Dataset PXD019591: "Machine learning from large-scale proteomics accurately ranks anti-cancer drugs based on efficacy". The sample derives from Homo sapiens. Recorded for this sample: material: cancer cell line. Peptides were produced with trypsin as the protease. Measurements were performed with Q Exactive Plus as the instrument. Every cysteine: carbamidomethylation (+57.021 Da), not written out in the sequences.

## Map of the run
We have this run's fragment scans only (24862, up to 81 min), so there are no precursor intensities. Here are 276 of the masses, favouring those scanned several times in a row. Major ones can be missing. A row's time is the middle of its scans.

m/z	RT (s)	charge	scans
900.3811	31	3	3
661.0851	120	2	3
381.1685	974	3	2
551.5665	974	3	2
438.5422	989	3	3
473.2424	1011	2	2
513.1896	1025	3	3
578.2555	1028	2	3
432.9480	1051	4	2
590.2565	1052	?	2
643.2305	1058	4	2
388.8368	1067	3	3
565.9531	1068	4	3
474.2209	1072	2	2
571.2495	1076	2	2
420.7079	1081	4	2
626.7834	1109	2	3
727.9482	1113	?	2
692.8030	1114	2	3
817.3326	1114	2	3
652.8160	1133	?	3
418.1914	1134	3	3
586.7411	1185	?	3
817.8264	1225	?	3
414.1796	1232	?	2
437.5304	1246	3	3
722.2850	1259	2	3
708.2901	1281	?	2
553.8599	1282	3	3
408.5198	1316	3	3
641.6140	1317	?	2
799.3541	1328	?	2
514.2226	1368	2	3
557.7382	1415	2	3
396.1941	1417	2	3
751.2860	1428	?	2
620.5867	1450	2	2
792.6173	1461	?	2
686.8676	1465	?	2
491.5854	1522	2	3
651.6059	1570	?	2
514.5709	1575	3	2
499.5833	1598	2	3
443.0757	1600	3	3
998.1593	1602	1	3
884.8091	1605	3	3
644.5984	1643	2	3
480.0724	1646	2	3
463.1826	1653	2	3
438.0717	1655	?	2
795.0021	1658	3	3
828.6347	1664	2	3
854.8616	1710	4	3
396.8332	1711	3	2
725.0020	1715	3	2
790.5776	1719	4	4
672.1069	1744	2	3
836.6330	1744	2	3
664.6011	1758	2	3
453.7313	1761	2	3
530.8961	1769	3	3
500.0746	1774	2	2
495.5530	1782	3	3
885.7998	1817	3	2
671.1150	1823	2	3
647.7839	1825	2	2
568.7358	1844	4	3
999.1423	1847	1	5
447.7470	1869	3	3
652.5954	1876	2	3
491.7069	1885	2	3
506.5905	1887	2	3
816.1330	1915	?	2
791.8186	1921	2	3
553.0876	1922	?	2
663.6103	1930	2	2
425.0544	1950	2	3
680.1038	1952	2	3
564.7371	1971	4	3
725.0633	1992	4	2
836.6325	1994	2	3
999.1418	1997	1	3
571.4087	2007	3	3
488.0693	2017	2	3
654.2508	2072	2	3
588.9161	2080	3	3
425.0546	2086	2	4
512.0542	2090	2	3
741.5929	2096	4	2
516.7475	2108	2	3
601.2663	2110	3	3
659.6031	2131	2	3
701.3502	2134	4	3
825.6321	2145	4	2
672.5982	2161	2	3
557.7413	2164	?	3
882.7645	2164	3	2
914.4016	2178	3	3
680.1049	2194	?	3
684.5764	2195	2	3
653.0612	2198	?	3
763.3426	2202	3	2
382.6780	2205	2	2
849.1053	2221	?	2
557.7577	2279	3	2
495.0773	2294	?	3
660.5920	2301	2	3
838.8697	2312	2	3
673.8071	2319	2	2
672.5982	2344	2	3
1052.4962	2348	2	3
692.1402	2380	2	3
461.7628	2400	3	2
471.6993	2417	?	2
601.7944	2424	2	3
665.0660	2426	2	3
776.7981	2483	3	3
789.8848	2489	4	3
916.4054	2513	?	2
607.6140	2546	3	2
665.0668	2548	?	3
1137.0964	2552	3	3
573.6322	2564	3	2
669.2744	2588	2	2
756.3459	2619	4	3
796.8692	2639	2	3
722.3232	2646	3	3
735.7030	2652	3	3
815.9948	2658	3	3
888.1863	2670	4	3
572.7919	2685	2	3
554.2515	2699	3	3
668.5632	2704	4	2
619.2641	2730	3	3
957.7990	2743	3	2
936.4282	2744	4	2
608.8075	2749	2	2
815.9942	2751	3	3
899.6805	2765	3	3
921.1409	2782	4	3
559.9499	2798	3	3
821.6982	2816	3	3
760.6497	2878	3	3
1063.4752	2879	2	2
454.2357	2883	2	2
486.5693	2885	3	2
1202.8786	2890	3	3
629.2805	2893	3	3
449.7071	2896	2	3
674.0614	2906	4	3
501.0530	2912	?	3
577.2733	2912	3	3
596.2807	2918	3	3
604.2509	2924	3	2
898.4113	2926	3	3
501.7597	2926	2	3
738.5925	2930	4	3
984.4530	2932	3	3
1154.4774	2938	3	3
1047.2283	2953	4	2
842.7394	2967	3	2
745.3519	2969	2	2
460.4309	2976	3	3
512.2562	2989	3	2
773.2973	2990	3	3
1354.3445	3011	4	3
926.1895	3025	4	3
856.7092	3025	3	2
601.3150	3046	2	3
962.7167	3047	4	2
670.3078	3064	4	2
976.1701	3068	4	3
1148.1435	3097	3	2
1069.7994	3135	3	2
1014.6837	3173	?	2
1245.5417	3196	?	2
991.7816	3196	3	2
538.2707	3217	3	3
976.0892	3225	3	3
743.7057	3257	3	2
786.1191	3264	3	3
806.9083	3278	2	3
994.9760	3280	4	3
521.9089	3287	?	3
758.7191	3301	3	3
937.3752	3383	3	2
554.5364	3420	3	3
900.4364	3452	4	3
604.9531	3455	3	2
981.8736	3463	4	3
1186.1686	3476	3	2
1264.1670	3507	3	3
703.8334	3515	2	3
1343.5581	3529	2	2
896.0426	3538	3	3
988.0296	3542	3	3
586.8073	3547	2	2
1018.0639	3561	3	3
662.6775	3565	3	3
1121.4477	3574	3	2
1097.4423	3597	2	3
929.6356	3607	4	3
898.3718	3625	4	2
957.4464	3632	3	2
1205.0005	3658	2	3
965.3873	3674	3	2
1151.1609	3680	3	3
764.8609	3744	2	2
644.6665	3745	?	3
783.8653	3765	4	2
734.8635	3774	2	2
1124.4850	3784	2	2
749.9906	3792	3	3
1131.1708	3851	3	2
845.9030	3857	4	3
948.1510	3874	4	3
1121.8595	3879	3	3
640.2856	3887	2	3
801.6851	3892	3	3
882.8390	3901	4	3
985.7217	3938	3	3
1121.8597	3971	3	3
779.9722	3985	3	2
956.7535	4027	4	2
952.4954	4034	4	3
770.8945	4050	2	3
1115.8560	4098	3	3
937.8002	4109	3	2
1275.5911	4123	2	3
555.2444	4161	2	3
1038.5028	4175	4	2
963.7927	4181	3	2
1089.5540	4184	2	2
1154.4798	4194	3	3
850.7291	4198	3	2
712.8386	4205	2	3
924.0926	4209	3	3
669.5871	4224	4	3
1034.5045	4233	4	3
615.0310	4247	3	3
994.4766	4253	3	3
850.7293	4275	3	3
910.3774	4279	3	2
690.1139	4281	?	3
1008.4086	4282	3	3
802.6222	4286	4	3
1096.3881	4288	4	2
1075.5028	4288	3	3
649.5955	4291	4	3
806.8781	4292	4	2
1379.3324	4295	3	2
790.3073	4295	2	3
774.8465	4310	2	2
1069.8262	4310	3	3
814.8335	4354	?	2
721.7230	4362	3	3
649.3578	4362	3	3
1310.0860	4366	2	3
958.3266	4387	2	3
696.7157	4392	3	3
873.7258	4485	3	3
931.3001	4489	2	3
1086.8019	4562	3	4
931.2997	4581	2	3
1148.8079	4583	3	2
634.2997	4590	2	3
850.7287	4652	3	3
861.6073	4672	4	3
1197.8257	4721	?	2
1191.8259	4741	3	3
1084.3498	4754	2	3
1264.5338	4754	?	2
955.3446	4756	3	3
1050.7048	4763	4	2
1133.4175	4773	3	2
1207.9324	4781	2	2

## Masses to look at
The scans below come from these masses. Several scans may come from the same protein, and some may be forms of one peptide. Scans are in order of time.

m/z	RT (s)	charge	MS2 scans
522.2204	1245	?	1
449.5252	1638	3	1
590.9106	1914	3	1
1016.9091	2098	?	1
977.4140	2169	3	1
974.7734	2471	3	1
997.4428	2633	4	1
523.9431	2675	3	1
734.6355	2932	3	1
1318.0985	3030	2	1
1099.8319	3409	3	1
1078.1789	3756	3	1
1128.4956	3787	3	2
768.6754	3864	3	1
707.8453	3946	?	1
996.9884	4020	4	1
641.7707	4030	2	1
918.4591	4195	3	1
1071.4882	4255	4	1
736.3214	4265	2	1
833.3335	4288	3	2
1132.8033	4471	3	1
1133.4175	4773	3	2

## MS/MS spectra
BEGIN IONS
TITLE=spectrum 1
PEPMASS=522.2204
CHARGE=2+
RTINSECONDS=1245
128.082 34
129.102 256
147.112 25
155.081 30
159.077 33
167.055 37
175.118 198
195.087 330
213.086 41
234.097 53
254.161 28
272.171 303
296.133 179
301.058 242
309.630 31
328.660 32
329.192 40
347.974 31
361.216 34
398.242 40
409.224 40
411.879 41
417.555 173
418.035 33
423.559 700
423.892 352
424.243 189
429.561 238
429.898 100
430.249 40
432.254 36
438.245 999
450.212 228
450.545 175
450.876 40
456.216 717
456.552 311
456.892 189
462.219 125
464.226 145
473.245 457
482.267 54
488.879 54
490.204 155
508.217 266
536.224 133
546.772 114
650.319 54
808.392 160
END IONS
Fragment annotation:
  175.12 y(1)
  272.17 y(2)
  536.22 y(4)
  195.09 b(2)
  296.13 b(3)
  508.22 b(5)
  254.16 y(2)-H2O
  438.25 y(4)-H3PO4
  650.32 y(6)-H3PO4
  808.39 y(8)-H3PO4
  490.20 b(5)-H2O
Suggested sequence: HGTPDPS[+79.9663]PR, very strong
From: BUD13 homolog (BUD13, Q9BRD0)

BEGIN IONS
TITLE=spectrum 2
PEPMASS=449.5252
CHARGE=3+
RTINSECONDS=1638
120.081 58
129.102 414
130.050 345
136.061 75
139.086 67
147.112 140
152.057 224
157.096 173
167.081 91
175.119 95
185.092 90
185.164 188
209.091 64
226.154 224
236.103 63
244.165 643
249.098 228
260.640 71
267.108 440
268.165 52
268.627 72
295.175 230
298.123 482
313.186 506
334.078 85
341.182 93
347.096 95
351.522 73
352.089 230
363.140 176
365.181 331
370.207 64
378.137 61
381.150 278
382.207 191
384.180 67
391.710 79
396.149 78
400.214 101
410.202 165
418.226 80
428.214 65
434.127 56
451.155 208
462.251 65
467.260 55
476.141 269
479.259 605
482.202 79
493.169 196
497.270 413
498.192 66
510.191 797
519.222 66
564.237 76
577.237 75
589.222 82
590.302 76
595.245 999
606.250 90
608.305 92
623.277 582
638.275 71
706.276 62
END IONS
Fragment annotation:
  147.11 y(1)
  244.17 y(2)
  498.19 y(4)
  595.25 y(5)
  298.12 y(5)(2+)
  381.15 b(3)
  510.19 b(4)
  623.28 b(5)
  129.10 y(1)-H2O
  226.15 y(2)-H2O
  313.19 y(3)-H3PO4
  157.10 y(3)-H3PO4(2+)
  400.21 y(4)-H3PO4
  497.27 y(5)-H3PO4
  577.24 y(5)-H2O
  706.28 y(6)-H2O
  363.14 b(3)-H2O
  493.17 b(4)-NH3
  606.25 b(5)-NH3
  167.08 internal PS-H2O
  185.09 internal PS
  249.10 internal EH-H2O
  267.11 internal EH
  334.08 internal PSS[+79.9663]-H2O
  352.09 internal PSS[+79.9663]
  378.14 internal EHE-H2O
  396.15 internal EHE
Suggested sequence: NEHELEPSS[+79.9663]PK, very strong
From: PHD finger protein 6 (PHF6, Q8IWS0)

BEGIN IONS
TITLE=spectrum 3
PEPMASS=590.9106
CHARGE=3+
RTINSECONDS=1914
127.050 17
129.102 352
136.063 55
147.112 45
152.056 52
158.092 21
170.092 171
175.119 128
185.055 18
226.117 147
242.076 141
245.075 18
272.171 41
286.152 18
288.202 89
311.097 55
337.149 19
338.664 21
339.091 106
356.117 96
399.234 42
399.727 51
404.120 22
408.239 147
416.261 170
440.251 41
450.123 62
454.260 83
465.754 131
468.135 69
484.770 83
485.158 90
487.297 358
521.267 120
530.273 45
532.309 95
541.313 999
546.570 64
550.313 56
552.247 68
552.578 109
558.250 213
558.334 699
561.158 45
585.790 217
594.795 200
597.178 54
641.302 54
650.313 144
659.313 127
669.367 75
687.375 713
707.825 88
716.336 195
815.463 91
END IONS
Fragment annotation:
  175.12 y(1)
  288.20 y(2)
  416.26 y(3)
  487.30 y(4)
  558.33 y(5)
  687.38 y(6)
  815.46 y(7)
  408.24 y(7)(2+)
  465.75 y(8)(2+)
  530.27 y(9)(2+)
  594.80 y(10)(2+)
  659.31 y(11)(2+)
  716.34 y(12)(2+)
  158.09 y(1)-NH3
  399.23 y(3)-NH3
  541.31 y(5)-NH3
  669.37 y(6)-H2O
  399.73 y(7)-NH3(2+)
  521.27 y(9)-H2O(2+)
  585.79 y(10)-H2O(2+)
  650.31 y(11)-H2O(2+)
  707.83 y(12)-NH3(2+)
  127.05 b(2)-H3PO4
  242.08 b(3)-H3PO4
  356.12 b(4)-H3PO4
  485.16 b(5)-H3PO4
  558.25 precursor-H3PO4(3+)
  245.08 internal ED
Suggested sequence: GS[+79.9663]DNEEEDKEAAQLR, very strong
From: Elongation factor 1-delta (EEF1D, P29692)

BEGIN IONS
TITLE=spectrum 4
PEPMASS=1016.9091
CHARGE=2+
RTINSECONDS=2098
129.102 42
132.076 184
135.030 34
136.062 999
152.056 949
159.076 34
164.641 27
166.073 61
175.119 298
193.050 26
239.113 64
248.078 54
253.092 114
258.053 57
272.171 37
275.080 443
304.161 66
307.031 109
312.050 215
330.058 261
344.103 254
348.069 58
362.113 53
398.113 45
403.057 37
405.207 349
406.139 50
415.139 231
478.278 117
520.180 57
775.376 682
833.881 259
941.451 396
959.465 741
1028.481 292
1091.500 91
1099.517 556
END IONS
Fragment annotation:
  175.12 y(1)
  304.16 y(2)
  405.21 y(3)
  775.38 y(6)
  959.47 y(8)
  275.08 b(2)
  362.11 b(3)
  520.18 b(5)
  941.45 y(8)-H2O
  1028.48 y(9)-H3PO4
  1099.52 y(10)-H3PO4
  258.05 b(2)-NH3
  344.10 b(3)-H2O
  415.14 b(4)-H2O
  159.08 internal SA
  406.14 internal CSAS
Suggested sequence: NCSASTSQAS[+79.9663]PSPCITER, moderate; else NCSASTSQASPS[+79.9663]PCITER, very weak
These differ only in where the modification sits.
From: a variant or close relative of ADP-ribosylation factor-like protein 6-interacting protein 4 (ARL6IP4, Q66PJ3)

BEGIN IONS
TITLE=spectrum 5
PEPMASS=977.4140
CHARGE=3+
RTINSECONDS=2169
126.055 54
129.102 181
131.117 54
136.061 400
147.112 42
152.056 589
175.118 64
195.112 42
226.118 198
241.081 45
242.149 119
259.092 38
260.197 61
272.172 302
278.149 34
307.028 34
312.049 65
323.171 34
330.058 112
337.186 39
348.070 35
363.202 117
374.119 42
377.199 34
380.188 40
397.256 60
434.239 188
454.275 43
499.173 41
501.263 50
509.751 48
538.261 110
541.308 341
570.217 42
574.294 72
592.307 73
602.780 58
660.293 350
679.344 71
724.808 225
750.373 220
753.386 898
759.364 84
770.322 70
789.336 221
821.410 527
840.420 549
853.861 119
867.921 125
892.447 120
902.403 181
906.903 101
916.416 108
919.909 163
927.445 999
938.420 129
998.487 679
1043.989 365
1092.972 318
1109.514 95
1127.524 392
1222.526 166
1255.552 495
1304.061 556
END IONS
Fragment annotation:
  147.11 y(1)
  260.20 y(2)
  397.26 y(3)
  454.28 y(4)
  541.31 y(5)
  753.39 y(7)
  377.20 y(7)(2+)
  840.42 y(8)
  927.45 y(9)
  998.49 y(10)
  1127.52 y(11)
  226.12 b(3)
  323.17 b(4)
  129.10 y(1)-H2O
  1109.51 y(11)-H2O
  1255.55 y(27)-H3PO4(2+)
  1304.06 y(28)-H3PO4(2+)
  195.11 internal PP
  241.08 internal EE-H2O
  259.09 internal EE
  337.19 internal PPAA
  363.20 internal APPP
  374.12 internal EDE
  434.24 internal PPPAA
Suggested sequence: GAPPPAAS[+79.9663]ASAAASGGEDEEEASSPDSGHLK, weak; else GAPPPAASASAAAS[+79.9663]GGEDEEEASSPDSGHLK, very weak; else GAPPPAASAS[+79.9663]AAASGGEDEEEASSPDSGHLK, very weak
These differ only in where the modification sits.
From: Zinc finger protein 367 (ZNF367, Q7RTV3)

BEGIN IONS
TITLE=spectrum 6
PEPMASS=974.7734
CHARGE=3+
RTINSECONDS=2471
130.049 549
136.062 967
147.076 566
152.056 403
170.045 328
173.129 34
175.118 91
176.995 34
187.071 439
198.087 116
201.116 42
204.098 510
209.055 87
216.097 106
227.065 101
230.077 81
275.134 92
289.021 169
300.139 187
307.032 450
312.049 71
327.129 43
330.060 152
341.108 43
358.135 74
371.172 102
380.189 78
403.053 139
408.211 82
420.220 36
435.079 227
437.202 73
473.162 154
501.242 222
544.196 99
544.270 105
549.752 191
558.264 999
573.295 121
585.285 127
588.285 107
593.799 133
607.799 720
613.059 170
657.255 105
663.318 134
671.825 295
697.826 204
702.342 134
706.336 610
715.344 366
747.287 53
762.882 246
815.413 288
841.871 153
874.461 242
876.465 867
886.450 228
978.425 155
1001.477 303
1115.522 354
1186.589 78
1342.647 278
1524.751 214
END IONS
Fragment annotation:
  147.08 y(1)
  204.10 y(2)
  275.13 y(3)
  747.29 y(8)
  380.19 b(3)
  588.29 b(5)
  815.41 b(7)
  408.21 b(7)(2+)
  886.45 b(8)
  1001.48 b(9)
  501.24 b(9)(2+)
  1115.52 b(10)
  558.26 b(10)(2+)
  607.80 b(11)(2+)
  1342.65 b(12)
  671.83 b(12)(2+)
  715.34 b(13)(2+)
  130.05 y(1)-NH3
  187.07 y(2)-NH3
  544.20 y(6)-NH3
  549.75 b(10)-NH3(2+)
  663.32 b(12)-NH3(2+)
  706.34 b(13)-H2O(2+)
  1524.75 b(14)-H2O
  762.88 b(14)-H2O(2+)
  198.09 internal QS-H2O
  216.10 internal QS
  230.08 internal DN
  358.14 internal GDNA
Suggested sequence: LEHAHNLADNVQSISTENTTADGDNAGQ, very strong
From: CCAAT/enhancer-binding protein gamma (CEBPG, P53567)

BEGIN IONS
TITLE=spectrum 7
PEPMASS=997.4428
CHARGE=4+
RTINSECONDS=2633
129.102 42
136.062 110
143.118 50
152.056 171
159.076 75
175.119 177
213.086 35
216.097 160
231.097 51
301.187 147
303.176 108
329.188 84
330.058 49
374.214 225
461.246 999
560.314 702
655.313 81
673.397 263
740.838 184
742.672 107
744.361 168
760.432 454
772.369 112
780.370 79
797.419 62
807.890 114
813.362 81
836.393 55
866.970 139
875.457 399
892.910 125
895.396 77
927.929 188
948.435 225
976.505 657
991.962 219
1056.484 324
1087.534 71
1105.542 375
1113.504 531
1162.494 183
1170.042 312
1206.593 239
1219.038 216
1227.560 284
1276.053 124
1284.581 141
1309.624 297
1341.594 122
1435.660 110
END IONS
Fragment annotation:
  175.12 y(1)
  303.18 y(2)
  374.21 y(3)
  461.25 y(4)
  560.31 y(5)
  673.40 y(6)
  760.43 y(7)
  875.46 y(8)
  976.51 y(9)
  1105.54 y(10)
  1206.59 y(11)
  1435.66 y(13)
  159.08 b(2)
  216.10 b(3)
  744.36 b(8)
  1309.62 b(13)
  655.31 b(13)(2+)
  772.37 b(15)(2+)
  807.89 b(16)(2+)
  836.39 b(17)(2+)
  1162.49 b(23)(2+)
  1219.04 b(24)(2+)
  1087.53 y(10)-H2O
  927.93 b(20)-H3PO4(2+)
  991.96 b(21)-H3PO4(2+)
  1056.48 b(22)-H3PO4(2+)
  1113.50 b(23)-H3PO4(2+)
  1170.04 b(24)-H3PO4(2+)
  1227.56 b(25)-H3PO4(2+)
  1284.58 b(26)-H3PO4(2+)
  213.09 internal TE-H2O
  231.10 internal TE
Suggested sequence: TGGIGDSRPPSFHPHAGGGS[+79.9663]QENLDNDTETDSLVSAQR, very strong
From: Segment polarity protein dishevelled homolog DVL-3 (DVL3, Q92997)

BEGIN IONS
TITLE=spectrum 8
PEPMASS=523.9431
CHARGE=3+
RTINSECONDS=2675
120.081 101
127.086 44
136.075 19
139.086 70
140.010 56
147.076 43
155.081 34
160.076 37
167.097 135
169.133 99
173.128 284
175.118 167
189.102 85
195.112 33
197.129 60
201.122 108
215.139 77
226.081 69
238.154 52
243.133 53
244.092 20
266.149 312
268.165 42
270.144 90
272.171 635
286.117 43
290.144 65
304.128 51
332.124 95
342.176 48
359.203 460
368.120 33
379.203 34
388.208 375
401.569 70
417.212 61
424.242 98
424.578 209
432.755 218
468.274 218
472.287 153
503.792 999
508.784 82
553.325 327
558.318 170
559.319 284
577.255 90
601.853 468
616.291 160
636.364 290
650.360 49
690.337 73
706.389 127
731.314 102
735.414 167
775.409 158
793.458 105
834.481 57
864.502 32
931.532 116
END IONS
Fragment annotation:
  175.12 y(1)
  272.17 y(2)
  864.50 y(7)
  432.76 y(7)(2+)
  468.27 y(8)(2+)
  503.79 y(9)(2+)
  553.33 y(10)(2+)
  601.85 y(11)(2+)
  401.57 y(11)(3+)
  201.12 b(2)
  368.12 b(3)
  424.24 y(7)-NH3(2+)
  636.36 y(12)-H3PO4(2+)
  270.14 b(3)-H3PO4
  173.13 a(2)
  169.13 internal PV-CO
  195.11 internal PP
  197.13 internal PV
  266.15 internal APP
  268.17 internal PVA
Suggested sequence: SLS[+79.9663]PVAAPPLREPR, very strong
From: Putative RNA-binding protein 15B (RBM15B, Q8NDT2)

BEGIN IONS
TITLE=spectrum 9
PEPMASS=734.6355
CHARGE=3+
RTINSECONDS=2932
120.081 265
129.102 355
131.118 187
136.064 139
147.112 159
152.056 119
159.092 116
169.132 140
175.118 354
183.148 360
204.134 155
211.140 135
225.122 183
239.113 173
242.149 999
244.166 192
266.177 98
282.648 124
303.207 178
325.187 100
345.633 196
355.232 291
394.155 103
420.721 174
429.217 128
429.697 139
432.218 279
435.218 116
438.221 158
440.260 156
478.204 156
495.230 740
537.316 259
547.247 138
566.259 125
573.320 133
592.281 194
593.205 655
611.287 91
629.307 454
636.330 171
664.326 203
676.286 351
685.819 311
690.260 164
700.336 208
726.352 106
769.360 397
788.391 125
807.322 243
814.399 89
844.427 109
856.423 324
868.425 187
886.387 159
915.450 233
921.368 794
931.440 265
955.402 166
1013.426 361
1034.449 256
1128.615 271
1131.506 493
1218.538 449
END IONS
Fragment annotation:
  175.12 y(1)
  432.22 y(3)
  547.25 y(4)
  676.29 y(5)
  807.32 y(6)
  921.37 y(7)
  1034.45 y(8)
  1131.51 y(9)
  566.26 y(9)(2+)
  1218.54 y(10)
  593.21 b(5)-H3PO4
  690.26 b(6)-H3PO4
  345.63 b(6)-H3PO4(2+)
  394.16 b(7)-H3PO4(2+)
  592.28 b(11)-H3PO4(2+)
  325.19 internal PIN
Suggested sequence: S[+79.9663]RDAT[+79.9663]PPVSPINMEDQER, very strong
From: Transcription factor JunB (JUNB, P17275)

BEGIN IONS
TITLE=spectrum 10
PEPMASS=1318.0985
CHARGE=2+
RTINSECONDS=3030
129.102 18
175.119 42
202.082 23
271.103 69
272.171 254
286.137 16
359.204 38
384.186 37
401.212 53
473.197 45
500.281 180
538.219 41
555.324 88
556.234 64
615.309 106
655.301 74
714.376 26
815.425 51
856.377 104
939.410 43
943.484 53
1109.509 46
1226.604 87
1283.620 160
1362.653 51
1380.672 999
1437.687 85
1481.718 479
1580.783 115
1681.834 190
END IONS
Fragment annotation:
  175.12 y(1)
  272.17 y(2)
  401.21 y(3)
  500.28 y(4)
  615.31 y(5)
  714.38 y(6)
  815.43 y(7)
  943.48 y(8)
  1226.60 y(11)
  1283.62 y(12)
  1380.67 y(13)
  1481.72 y(14)
  1580.78 y(15)
  1681.83 y(16)
  202.08 b(2)
  1362.65 y(13)-H2O
  271.10 b(3)-H3PO4
  384.19 b(4)-H3PO4
  556.23 b(6)-H3PO4
  856.38 b(9)-H3PO4
  286.14 internal IDG
Suggested sequence: SNS[+79.9663]IDGSNVTVTPGPGEQTVDVEPR, moderate; else SNSIDGS[+79.9663]NVTVTPGPGEQTVDVEPR, very weak
These differ only in where the modification sits.
From: Transcriptional-regulating factor 1 (TRERF1, Q96PN7)

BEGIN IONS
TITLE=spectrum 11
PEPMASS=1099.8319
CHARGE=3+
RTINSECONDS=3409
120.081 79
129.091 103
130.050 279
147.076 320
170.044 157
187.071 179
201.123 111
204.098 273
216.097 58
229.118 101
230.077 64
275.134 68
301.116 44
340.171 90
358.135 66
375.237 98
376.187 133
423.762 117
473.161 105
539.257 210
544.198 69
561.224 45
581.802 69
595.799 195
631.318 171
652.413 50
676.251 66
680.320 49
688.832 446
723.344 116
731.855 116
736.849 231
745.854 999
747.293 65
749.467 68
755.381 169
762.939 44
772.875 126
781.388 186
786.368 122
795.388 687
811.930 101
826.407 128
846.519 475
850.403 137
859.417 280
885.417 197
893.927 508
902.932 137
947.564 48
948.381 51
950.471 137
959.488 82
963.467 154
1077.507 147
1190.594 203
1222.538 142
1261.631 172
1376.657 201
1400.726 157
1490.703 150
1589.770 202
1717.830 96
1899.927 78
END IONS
Compared with scan 6, the neutral mass is about 375.18 Da heavier. Shared peaks include that scan's y(1), y(2), y(3) and y(8). Shifted by that mass, divided by the ion's charge: scan 6's b(5) to 963.47 (b(8) here), b(7) to 1190.59 (b(10) here), b(7)(2+) to 595.80 (b(10)(2+) here), b(8) to 1261.63 (b(11) here), b(9) to 1376.66 (b(12) here).
Fragment annotation:
  147.08 y(1)
  204.10 y(2)
  275.13 y(3)
  561.22 y(6)
  676.25 y(7)
  747.29 y(8)
  229.12 b(2)
  376.19 b(3)
  826.41 b(7)
  963.47 b(8)
  1077.51 b(9)
  539.26 b(9)(2+)
  1190.59 b(10)
  595.80 b(10)(2+)
  1261.63 b(11)
  631.32 b(11)(2+)
  1376.66 b(12)
  688.83 b(12)(2+)
  1490.70 b(13)
  745.85 b(13)(2+)
  1589.77 b(14)
  795.39 b(14)(2+)
  1717.83 b(15)
  859.42 b(15)(2+)
  902.93 b(16)(2+)
  130.05 y(1)-NH3
  187.07 y(2)-NH3
  544.20 y(6)-NH3
  680.32 b(12)-NH3(2+)
  736.85 b(13)-H2O(2+)
  893.93 b(16)-H2O(2+)
  1899.93 b(17)-H2O
  950.47 b(17)-H2O(2+)
  201.12 a(2)
  216.10 internal QS
  230.08 internal DN
  301.12 internal ADN
  358.14 internal GDNA
  120.08 F immonium
Suggested sequence: DLFLEHAHNLADNVQSISTENTTADGDNAGQ, very strong
From: CCAAT/enhancer-binding protein gamma (CEBPG, P53567)

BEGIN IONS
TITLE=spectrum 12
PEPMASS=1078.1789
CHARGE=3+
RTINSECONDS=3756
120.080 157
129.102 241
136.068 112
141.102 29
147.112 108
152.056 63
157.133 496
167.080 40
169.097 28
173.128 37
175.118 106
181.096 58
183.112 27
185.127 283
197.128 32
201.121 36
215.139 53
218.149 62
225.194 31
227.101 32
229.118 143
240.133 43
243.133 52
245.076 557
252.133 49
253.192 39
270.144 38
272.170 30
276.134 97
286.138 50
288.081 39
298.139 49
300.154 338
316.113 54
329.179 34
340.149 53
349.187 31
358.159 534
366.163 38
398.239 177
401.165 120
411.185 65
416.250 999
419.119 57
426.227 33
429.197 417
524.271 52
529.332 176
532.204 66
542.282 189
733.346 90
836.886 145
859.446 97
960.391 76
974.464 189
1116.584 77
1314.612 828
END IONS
Fragment annotation:
  147.11 y(1)
  218.15 y(2)
  416.25 y(4)
  529.33 y(5)
  859.45 y(8)
  974.46 y(9)
  1314.61 y(12)
  836.89 y(15)(2+)
  185.13 b(2)
  300.15 b(3)
  429.20 b(4)
  542.28 b(5)
  960.39 b(9)
  129.10 y(1)-H2O
  201.12 y(2)-NH3
  398.24 y(4)-H2O
  411.19 b(4)-H2O
  524.27 b(5)-H2O
  157.13 a(2)
  215.14 internal EL-CO
  227.10 internal PE
  229.12 internal LD
  243.13 internal EL
  245.08 internal DE
  252.13 internal PTA-H2O
  270.14 internal PTA
  276.13 internal FQ
  286.14 internal GDI
  288.08 internal DGD
  340.15 internal LDE-H2O
  358.16 internal LDE
  401.17 internal DGDI
  419.12 internal MDGD
  120.08 F immonium
Suggested sequence: ALDELMDGDIIVFQKDDPENDNSELPTAK, strong
From: Ubiquitin carboxyl-terminal hydrolase 7 (USP7, Q93009)

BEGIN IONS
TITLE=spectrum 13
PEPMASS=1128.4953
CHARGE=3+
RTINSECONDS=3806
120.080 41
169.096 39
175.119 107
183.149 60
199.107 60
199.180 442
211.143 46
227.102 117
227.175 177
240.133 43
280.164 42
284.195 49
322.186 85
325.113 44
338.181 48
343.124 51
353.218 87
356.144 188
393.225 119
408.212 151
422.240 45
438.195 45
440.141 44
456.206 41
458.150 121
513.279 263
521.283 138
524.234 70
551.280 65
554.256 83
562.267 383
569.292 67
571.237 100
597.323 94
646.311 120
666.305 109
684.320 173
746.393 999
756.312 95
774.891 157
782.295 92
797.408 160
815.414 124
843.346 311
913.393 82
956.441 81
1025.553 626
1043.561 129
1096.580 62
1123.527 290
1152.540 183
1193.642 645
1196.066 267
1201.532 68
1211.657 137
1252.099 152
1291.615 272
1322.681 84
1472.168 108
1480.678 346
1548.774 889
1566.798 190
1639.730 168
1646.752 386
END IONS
Fragment annotation:
  175.12 y(1)
  322.19 y(2)
  393.23 y(3)
  521.28 y(4)
  746.39 y(6)
  913.39 y(7)
  1123.53 y(9)
  562.27 y(9)(2+)
  1291.62 y(11)
  646.31 y(11)(2+)
  1646.75 y(14)
  1201.53 y(21)(2+)
  227.18 b(2)
  284.20 b(3)
  782.30 b(7)
  815.41 y(7)-H3PO4
  408.21 y(7)-H3PO4(2+)
  1025.55 y(9)-H3PO4
  513.28 y(9)-H3PO4(2+)
  1096.58 y(10)-H3PO4
  1193.64 y(11)-H3PO4
  597.32 y(11)-H3PO4(2+)
  1322.68 y(12)-H3PO4
  1548.77 y(14)-H3PO4
  774.89 y(14)-H3PO4(2+)
  1152.54 y(21)-H3PO4(2+)
  1196.07 y(22)-H3PO4(2+)
  353.22 b(4)-H2O
  569.29 b(6)-H3PO4
  684.32 b(7)-H3PO4
  797.41 b(8)-H3PO4
  1639.73 b(16)-H3PO4
  199.18 a(2)
  169.10 internal PA
  183.15 internal LP-CO
  199.11 internal PE-CO
  211.14 internal LP
  227.10 internal PE
  338.18 internal SHL
  356.14 internal PEE
  524.23 internal PEEPA
  120.08 F immonium
Suggested sequence: LLGSS[+79.9663]EDLSSDSESHLPEEPAPLS[+79.9663]PQQAFR, weak; else LLGS[+79.9663]SEDLSSDSESHLPEEPAPLS[+79.9663]PQQAFR, weak
These differ only in where the modification sits.
From: TBC1 domain family member 1 (TBC1D1, Q86TI0)

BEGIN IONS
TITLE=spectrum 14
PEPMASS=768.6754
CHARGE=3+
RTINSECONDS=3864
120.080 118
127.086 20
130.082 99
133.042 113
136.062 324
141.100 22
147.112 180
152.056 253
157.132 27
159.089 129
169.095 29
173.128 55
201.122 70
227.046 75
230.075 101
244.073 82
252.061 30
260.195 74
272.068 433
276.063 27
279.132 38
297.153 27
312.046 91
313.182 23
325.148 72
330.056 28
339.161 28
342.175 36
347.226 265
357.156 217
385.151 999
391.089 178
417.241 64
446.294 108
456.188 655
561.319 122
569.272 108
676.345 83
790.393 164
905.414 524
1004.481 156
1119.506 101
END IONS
Fragment annotation:
  147.11 y(1)
  260.20 y(2)
  347.23 y(3)
  446.29 y(4)
  561.32 y(5)
  676.35 y(6)
  790.39 y(7)
  905.41 y(8)
  1004.48 y(9)
  1119.51 y(10)
  272.07 b(2)
  385.15 b(3)
  456.19 b(4)
  569.27 b(5)
  133.04 a(1)
  244.07 a(2)
  357.16 a(3)
  173.13 internal SL-CO
  201.12 internal SL
  230.08 internal DN
  276.06 internal CD
  313.18 internal ALQ
  342.18 internal QNV
  391.09 internal CDD
Suggested sequence: CQ[-17.0265]LALQNVCDDVDNDDVSLK, moderate
From: Alpha-ketoglutarate-dependent dioxygenase FTO (FTO, Q9C0B1), if the peptide is right

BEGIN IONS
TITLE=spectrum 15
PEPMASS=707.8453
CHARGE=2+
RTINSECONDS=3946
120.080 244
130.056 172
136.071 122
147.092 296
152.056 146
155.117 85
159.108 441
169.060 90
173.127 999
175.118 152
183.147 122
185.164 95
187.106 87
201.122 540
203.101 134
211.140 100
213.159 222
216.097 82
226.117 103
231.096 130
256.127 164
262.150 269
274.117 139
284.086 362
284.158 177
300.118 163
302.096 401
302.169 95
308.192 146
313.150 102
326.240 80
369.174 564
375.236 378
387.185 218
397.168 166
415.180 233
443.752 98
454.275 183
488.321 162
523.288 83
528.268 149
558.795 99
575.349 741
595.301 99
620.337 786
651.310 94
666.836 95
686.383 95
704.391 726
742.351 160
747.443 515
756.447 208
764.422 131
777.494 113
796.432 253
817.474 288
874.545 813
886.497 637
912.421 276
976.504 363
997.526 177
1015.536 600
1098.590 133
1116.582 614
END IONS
Fragment annotation:
  175.12 y(1)
  262.15 y(2)
  375.24 y(3)
  488.32 y(4)
  575.35 y(5)
  704.39 y(6)
  817.47 y(7)
  201.12 b(2)
  302.17 b(3)
  686.38 y(6)-H2O
  886.50 y(8)-H3PO4
  443.75 y(8)-H3PO4(2+)
  1015.54 y(9)-H3PO4
  1116.58 y(10)-H3PO4
  558.80 y(10)-H3PO4(2+)
  284.16 b(3)-H2O
  173.13 a(2)
  203.10 internal TE-CO
  231.10 internal TE
Suggested sequence: SLTES[+79.9663]LESILSR, very strong
From: TBC1 domain family member 1 (TBC1D1, Q86TI0)

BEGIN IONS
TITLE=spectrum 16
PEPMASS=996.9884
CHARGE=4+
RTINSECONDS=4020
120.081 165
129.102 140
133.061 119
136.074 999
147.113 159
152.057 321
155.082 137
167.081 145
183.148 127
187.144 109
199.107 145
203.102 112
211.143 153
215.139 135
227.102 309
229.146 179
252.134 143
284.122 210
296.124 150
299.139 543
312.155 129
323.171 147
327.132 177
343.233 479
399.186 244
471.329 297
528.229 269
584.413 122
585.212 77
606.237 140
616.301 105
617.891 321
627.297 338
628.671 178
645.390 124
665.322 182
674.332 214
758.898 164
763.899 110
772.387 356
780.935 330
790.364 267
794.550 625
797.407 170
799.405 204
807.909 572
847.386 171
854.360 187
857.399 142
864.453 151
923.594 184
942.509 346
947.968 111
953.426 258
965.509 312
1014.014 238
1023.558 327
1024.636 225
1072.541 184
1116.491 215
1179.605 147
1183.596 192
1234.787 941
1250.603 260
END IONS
Fragment annotation:
  147.11 y(1)
  343.23 y(3)
  471.33 y(4)
  584.41 y(5)
  794.55 y(7)
  923.59 y(8)
  1024.64 y(9)
  1234.79 y(11)
  617.89 y(11)(2+)
  1072.54 y(18)(2+)
  1179.61 y(20)(2+)
  327.13 b(2)
  854.36 b(7)
  953.43 b(8)
  1116.49 b(9)
  129.10 y(1)-H2O
  1014.01 y(17)-H2O(2+)
  1023.56 y(18)-H3PO4(2+)
  299.14 a(2)
  155.08 internal GP
  183.15 internal PL-CO
  187.14 internal TI-CO
  199.11 internal PT
  211.14 internal PL
  215.14 internal TI
  227.10 internal PE
  284.12 internal GPE
  399.19 internal PTAE
  528.23 internal PTAEE
  627.30 internal PTAEEV
  136.07 Y immonium
Suggested sequence: YYPTAEEVYGPEVETIVQEEDT[+79.9663]QPLTEPIIKPVK, strong; else YYPTAEEVYGPEVET[+79.9663]IVQEEDTQPLTEPIIKPVK, very weak
These differ only in where the modification sits.
From: 116 kDa U5 small nuclear ribonucleoprotein component (EFTUD2, Q15029)

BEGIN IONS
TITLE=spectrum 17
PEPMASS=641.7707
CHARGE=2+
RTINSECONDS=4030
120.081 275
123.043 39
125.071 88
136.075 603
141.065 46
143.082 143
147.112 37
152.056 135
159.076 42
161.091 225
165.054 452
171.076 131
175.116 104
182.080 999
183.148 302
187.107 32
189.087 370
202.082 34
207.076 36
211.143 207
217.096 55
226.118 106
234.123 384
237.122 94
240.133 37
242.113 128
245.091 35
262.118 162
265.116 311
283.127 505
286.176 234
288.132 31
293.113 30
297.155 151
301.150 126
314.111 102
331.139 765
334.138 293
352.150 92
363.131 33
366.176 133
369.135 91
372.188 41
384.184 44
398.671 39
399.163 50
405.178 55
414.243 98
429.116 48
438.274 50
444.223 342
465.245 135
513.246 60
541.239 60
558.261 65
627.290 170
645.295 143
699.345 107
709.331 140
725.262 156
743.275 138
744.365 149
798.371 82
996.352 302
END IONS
Fragment annotation:
  182.08 y(1)
  283.13 y(2)
  627.29 y(6)
  262.12 b(2)
  429.12 b(3)
  743.28 b(6)
  265.12 y(2)-H2O
  352.15 y(3)-H2O
  245.09 b(2)-NH3
  331.14 b(3)-H3PO4
  444.22 b(4)-H3PO4
  558.26 b(5)-H3PO4
  645.30 b(6)-H3PO4
  725.26 b(6)-H2O
  744.37 b(7)-H3PO4
  234.12 a(2)
  141.07 internal AS-H2O
  159.08 internal AS
  161.09 internal ST-CO
  171.08 internal ST-H2O
  187.11 internal SV
  189.09 internal ST
  202.08 internal NS
  301.15 internal NSV
  372.19 internal NSVA
  120.08 F immonium
  136.08 Y immonium
Suggested sequence: NFS[+79.9663]INSVASTY, very strong
From: Protein regulator of cytokinesis 1 (PRC1, O43663)

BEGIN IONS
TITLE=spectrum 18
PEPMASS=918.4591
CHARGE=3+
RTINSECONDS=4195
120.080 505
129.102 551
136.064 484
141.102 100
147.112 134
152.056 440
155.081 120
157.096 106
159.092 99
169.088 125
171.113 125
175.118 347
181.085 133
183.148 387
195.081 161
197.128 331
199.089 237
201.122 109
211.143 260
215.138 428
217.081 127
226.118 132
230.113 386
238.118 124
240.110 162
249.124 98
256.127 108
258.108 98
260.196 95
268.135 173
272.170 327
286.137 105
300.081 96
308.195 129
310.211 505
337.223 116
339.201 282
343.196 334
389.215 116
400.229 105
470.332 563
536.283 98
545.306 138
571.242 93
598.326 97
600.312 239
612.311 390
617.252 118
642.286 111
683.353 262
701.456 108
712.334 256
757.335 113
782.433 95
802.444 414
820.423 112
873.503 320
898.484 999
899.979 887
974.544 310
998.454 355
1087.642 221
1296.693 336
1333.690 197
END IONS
Fragment annotation:
  147.11 y(1)
  701.46 y(6)
  873.50 y(8)
  974.54 y(9)
  1087.64 y(10)
  1333.69 y(12)
  899.98 y(17)(2+)
  215.14 b(2)
  129.10 y(1)-H2O
  400.23 y(7)-NH3(2+)
  197.13 b(2)-H2O
  310.21 b(3)-H2O
  226.12 internal APG
  286.14 internal GDL
Suggested sequence: LTLVCES[+79.9663]APGPITMDLTGDLEALKK isolated at M+1, strong
From: Rho GDP-dissociation inhibitor 2 (ARHGDIB, P52566)

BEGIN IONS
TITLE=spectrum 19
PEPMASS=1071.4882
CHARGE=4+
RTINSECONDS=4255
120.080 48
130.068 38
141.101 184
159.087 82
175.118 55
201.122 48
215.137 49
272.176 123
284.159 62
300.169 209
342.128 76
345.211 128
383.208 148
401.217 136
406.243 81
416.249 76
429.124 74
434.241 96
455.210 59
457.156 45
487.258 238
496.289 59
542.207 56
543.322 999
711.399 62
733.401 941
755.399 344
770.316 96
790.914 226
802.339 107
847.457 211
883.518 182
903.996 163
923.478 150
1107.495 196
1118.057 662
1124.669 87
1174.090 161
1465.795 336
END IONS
Fragment annotation:
  175.12 y(1)
  543.32 y(5)
  755.40 y(7)
  1124.67 y(10)
  1465.80 y(13)
  733.40 y(13)(2+)
  790.91 y(14)(2+)
  847.46 y(15)(2+)
  904.00 y(16)(2+)
  300.17 b(2)
  401.22 b(3)
  1118.06 y(20)-H3PO4(2+)
  383.21 b(3)-H2O
  496.29 b(4)-H2O
  272.18 a(2)
  201.12 internal LS
  215.14 internal TL
  342.13 internal DPE
  455.21 internal LDPE
  457.16 internal DPED
  711.40 internal PEDLKK
Suggested sequence: LWTLSANDMEDDSMDLIDS[+79.9663]DELLDPEDLKKPDPASLR, moderate
From: Anamorsin (CIAPIN1, Q6FI81), if the peptide is right

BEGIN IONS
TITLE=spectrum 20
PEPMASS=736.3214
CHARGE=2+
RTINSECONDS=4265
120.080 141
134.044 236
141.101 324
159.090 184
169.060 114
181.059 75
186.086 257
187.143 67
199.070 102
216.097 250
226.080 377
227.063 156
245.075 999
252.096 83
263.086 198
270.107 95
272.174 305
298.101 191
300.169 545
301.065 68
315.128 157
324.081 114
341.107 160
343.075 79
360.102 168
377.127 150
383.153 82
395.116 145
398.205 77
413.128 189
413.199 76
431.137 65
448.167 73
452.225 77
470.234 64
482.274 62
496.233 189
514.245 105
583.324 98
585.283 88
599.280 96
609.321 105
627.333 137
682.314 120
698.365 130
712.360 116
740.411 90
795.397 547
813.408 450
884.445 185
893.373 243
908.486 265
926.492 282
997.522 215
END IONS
Fragment annotation:
  134.04 y(1)
  263.09 y(2)
  377.13 y(3)
  448.17 y(4)
  300.17 b(2)
  245.08 y(2)-H2O
  360.10 y(3)-NH3
  431.14 y(4)-NH3
  482.27 b(4)-H3PO4
  583.32 b(5)-H3PO4
  712.36 b(6)-H3PO4
  813.41 b(7)-H3PO4
  893.37 b(7)-H2O
  926.49 b(8)-H3PO4
  997.52 b(9)-H3PO4
  272.17 a(2)
  186.09 internal AN
  315.13 internal ANE
  159.09 W immonium
Suggested sequence: IWLS[+79.9663]TETLANED, moderate; else IWLST[+79.9663]ETLANED, very weak
These differ only in where the modification sits.
From: Myotubularin-related protein 10 (MTMR10, Q9NXD2)

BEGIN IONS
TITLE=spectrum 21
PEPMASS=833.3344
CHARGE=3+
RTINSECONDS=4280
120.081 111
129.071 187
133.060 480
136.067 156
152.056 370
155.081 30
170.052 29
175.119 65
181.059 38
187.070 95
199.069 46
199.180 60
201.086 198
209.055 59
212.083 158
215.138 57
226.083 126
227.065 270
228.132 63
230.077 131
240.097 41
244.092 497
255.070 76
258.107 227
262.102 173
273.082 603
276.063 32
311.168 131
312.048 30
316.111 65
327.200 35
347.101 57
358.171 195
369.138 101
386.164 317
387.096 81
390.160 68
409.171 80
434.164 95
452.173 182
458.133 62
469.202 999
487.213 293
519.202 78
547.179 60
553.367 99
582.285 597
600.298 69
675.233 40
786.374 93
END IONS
Fragment annotation:
  133.06 y(1)
  262.10 y(2)
  390.16 y(4)
  519.20 y(5)
  273.08 b(2)
  386.16 b(3)
  487.21 b(4)
  600.30 b(5)
  786.37 b(6)
  244.09 y(2)-H2O
  316.11 y(3)-NH3
  255.07 b(2)-H2O
  369.14 b(3)-NH3
  469.20 b(4)-H2O
  582.29 b(5)-H2O
  358.17 a(3)
  187.07 internal GE
  201.09 internal AE
  215.14 internal LT
  228.13 internal NL
  240.10 internal AGE-H2O
  258.11 internal AGE
  276.06 internal CD
  347.10 internal CDA
Suggested sequence: [+43.0058]-DNLTLWTSDSAGEECDAAEGAEN, weak
From: 14-3-3 protein theta (YWHAQ, P27348), if the peptide is right

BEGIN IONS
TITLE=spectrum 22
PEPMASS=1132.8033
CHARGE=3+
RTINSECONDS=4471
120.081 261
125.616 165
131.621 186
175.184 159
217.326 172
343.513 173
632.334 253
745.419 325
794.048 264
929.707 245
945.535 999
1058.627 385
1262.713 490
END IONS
Fragment annotation:
  632.33 y(5)
  745.42 y(6)
  945.54 y(8)
  1058.63 y(9)
  1262.71 y(11)
  120.08 F immonium
Suggested sequence: [-17.0265]-QTDVS[+79.9663]EDSNDDMDEDEVFGFISLLNLTER, very weak; else [-17.0265]-QTDVSEDS[+79.9663]NDDMDEDEVFGFISLLNLTER, very weak; else [-17.0265]-QT[+79.9663]DVSEDSNDDMDEDEVFGFISLLNLTER, very weak
These differ only in where the modification sits.
From: BRCA2 and CDKN1A-interacting protein (BCCIP, Q9P287), if the peptide is right

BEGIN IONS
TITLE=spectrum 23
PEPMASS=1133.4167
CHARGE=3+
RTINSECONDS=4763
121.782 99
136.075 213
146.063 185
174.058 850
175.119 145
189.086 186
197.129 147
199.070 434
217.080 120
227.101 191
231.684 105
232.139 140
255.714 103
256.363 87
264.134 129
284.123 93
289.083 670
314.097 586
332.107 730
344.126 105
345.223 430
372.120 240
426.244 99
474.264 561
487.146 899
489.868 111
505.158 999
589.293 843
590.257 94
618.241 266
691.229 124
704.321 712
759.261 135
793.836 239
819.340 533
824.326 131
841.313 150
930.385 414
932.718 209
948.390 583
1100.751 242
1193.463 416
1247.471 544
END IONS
Fragment annotation:
  175.12 y(1)
  232.14 y(2)
  345.22 y(3)
  474.26 y(4)
  589.29 y(5)
  704.32 y(6)
  819.34 y(7)
  948.39 y(8)
  930.39 y(8)-H2O
  1247.47 y(11)-H3PO4
  793.84 y(14)-H3PO4(2+)
  1100.75 precursor-H3PO4(3+)
  284.12 internal GPE
  314.10 internal DTD-H2O
  332.11 internal DTD
  136.08 Y immonium
Suggested sequence: MDTDLY[+79.9663]DEFGNYIGPELDS[+79.9663]DEDDDELGR, weak; else MDT[+79.9663]DLYDEFGNYIGPELDS[+79.9663]DEDDDELGR, very weak; else MDTDLYDEFGNY[+79.9663]IGPELDS[+79.9663]DEDDDELGR, very weak
These differ only in where the modification sits.
From: 116 kDa U5 small nuclear ribonucleoprotein component (EFTUD2, Q15029)

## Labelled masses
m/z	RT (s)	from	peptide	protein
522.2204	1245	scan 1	HGTPDPS[+79.9663]PR	BUD13
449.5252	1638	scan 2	NEHELEPSS[+79.9663]PK	PHF6
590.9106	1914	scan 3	GS[+79.9663]DNEEEDKEAAQLR	EEF1D
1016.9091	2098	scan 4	NCSASTSQAS[+79.9663]PSPCITER (site uncertain)	a variant or close relative of ARL6IP4
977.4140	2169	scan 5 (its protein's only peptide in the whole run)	GAPPPAAS[+79.9663]ASAAASGGEDEEEASSPDSGHLK (site uncertain)	ZNF367 (rests on one peptide)
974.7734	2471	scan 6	LEHAHNLADNVQSISTENTTADGDNAGQ	CEBPG
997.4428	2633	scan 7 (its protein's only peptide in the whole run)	TGGIGDSRPPSFHPHAGGGS[+79.9663]QENLDNDTETDSLVSAQR	DVL3 (rests on one peptide)
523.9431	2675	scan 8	SLS[+79.9663]PVAAPPLREPR	RBM15B
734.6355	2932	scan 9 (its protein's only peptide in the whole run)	S[+79.9663]RDAT[+79.9663]PPVSPINMEDQER	JUNB (rests on one peptide)
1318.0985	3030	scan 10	SNS[+79.9663]IDGSNVTVTPGPGEQTVDVEPR (site uncertain)	TRERF1
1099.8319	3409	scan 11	DLFLEHAHNLADNVQSISTENTTADGDNAGQ	CEBPG
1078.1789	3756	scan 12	ALDELMDGDIIVFQKDDPENDNSELPTAK	USP7
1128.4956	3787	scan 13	LLGSS[+79.9663]EDLSSDSESHLPEEPAPLS[+79.9663]PQQAFR (site uncertain)	TBC1D1
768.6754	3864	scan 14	CQ[-17.0265]LALQNVCDDVDNDDVSLK (uncertain)	FTO, if the peptide is right
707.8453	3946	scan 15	SLTES[+79.9663]LESILSR	TBC1D1
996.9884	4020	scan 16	YYPTAEEVYGPEVETIVQEEDT[+79.9663]QPLTEPIIKPVK (site uncertain)	EFTUD2
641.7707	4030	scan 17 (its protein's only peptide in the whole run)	NFS[+79.9663]INSVASTY	PRC1 (rests on one peptide)
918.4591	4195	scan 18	LTLVCES[+79.9663]APGPITMDLTGDLEALKK isolated at M+1	ARHGDIB
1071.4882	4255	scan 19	LWTLSANDMEDDSMDLIDS[+79.9663]DELLDPEDLKKPDPASLR (uncertain)	CIAPIN1, if the peptide is right
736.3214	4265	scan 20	IWLS[+79.9663]TETLANED (site uncertain)	MTMR10
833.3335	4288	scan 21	[+43.0058]-DNLTLWTSDSAGEECDAAEGAEN (only a guess)	YWHAQ, if the peptide is right
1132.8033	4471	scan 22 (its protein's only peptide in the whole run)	[-17.0265]-QTDVS[+79.9663]EDSNDDMDEDEVFGFISLLNLTER (only a guess)	BCCIP, if the peptide is right (rests on one peptide)
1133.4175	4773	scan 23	MDTDLY[+79.9663]DEFGNYIGPELDS[+79.9663]DEDDDELGR (site uncertain)	EFTUD2

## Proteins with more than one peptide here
- Scans 6 and 11: 2 peptides of CCAAT/enhancer-binding protein gamma (CEBPG, P53567). These scans cover residues 120-150 of its 150 residues.
- Scans 13 and 15: 2 peptides of TBC1 domain family member 1 (TBC1D1, Q86TI0). These scans cover residues 503-514 and 562-591 of its 1168 residues.
- Scans 16 and 23: 2 peptides of 116 kDa U5 small nuclear ribonucleoprotein component (EFTUD2, Q15029). These scans cover residues 1-28 and 65-98 of its 972 residues.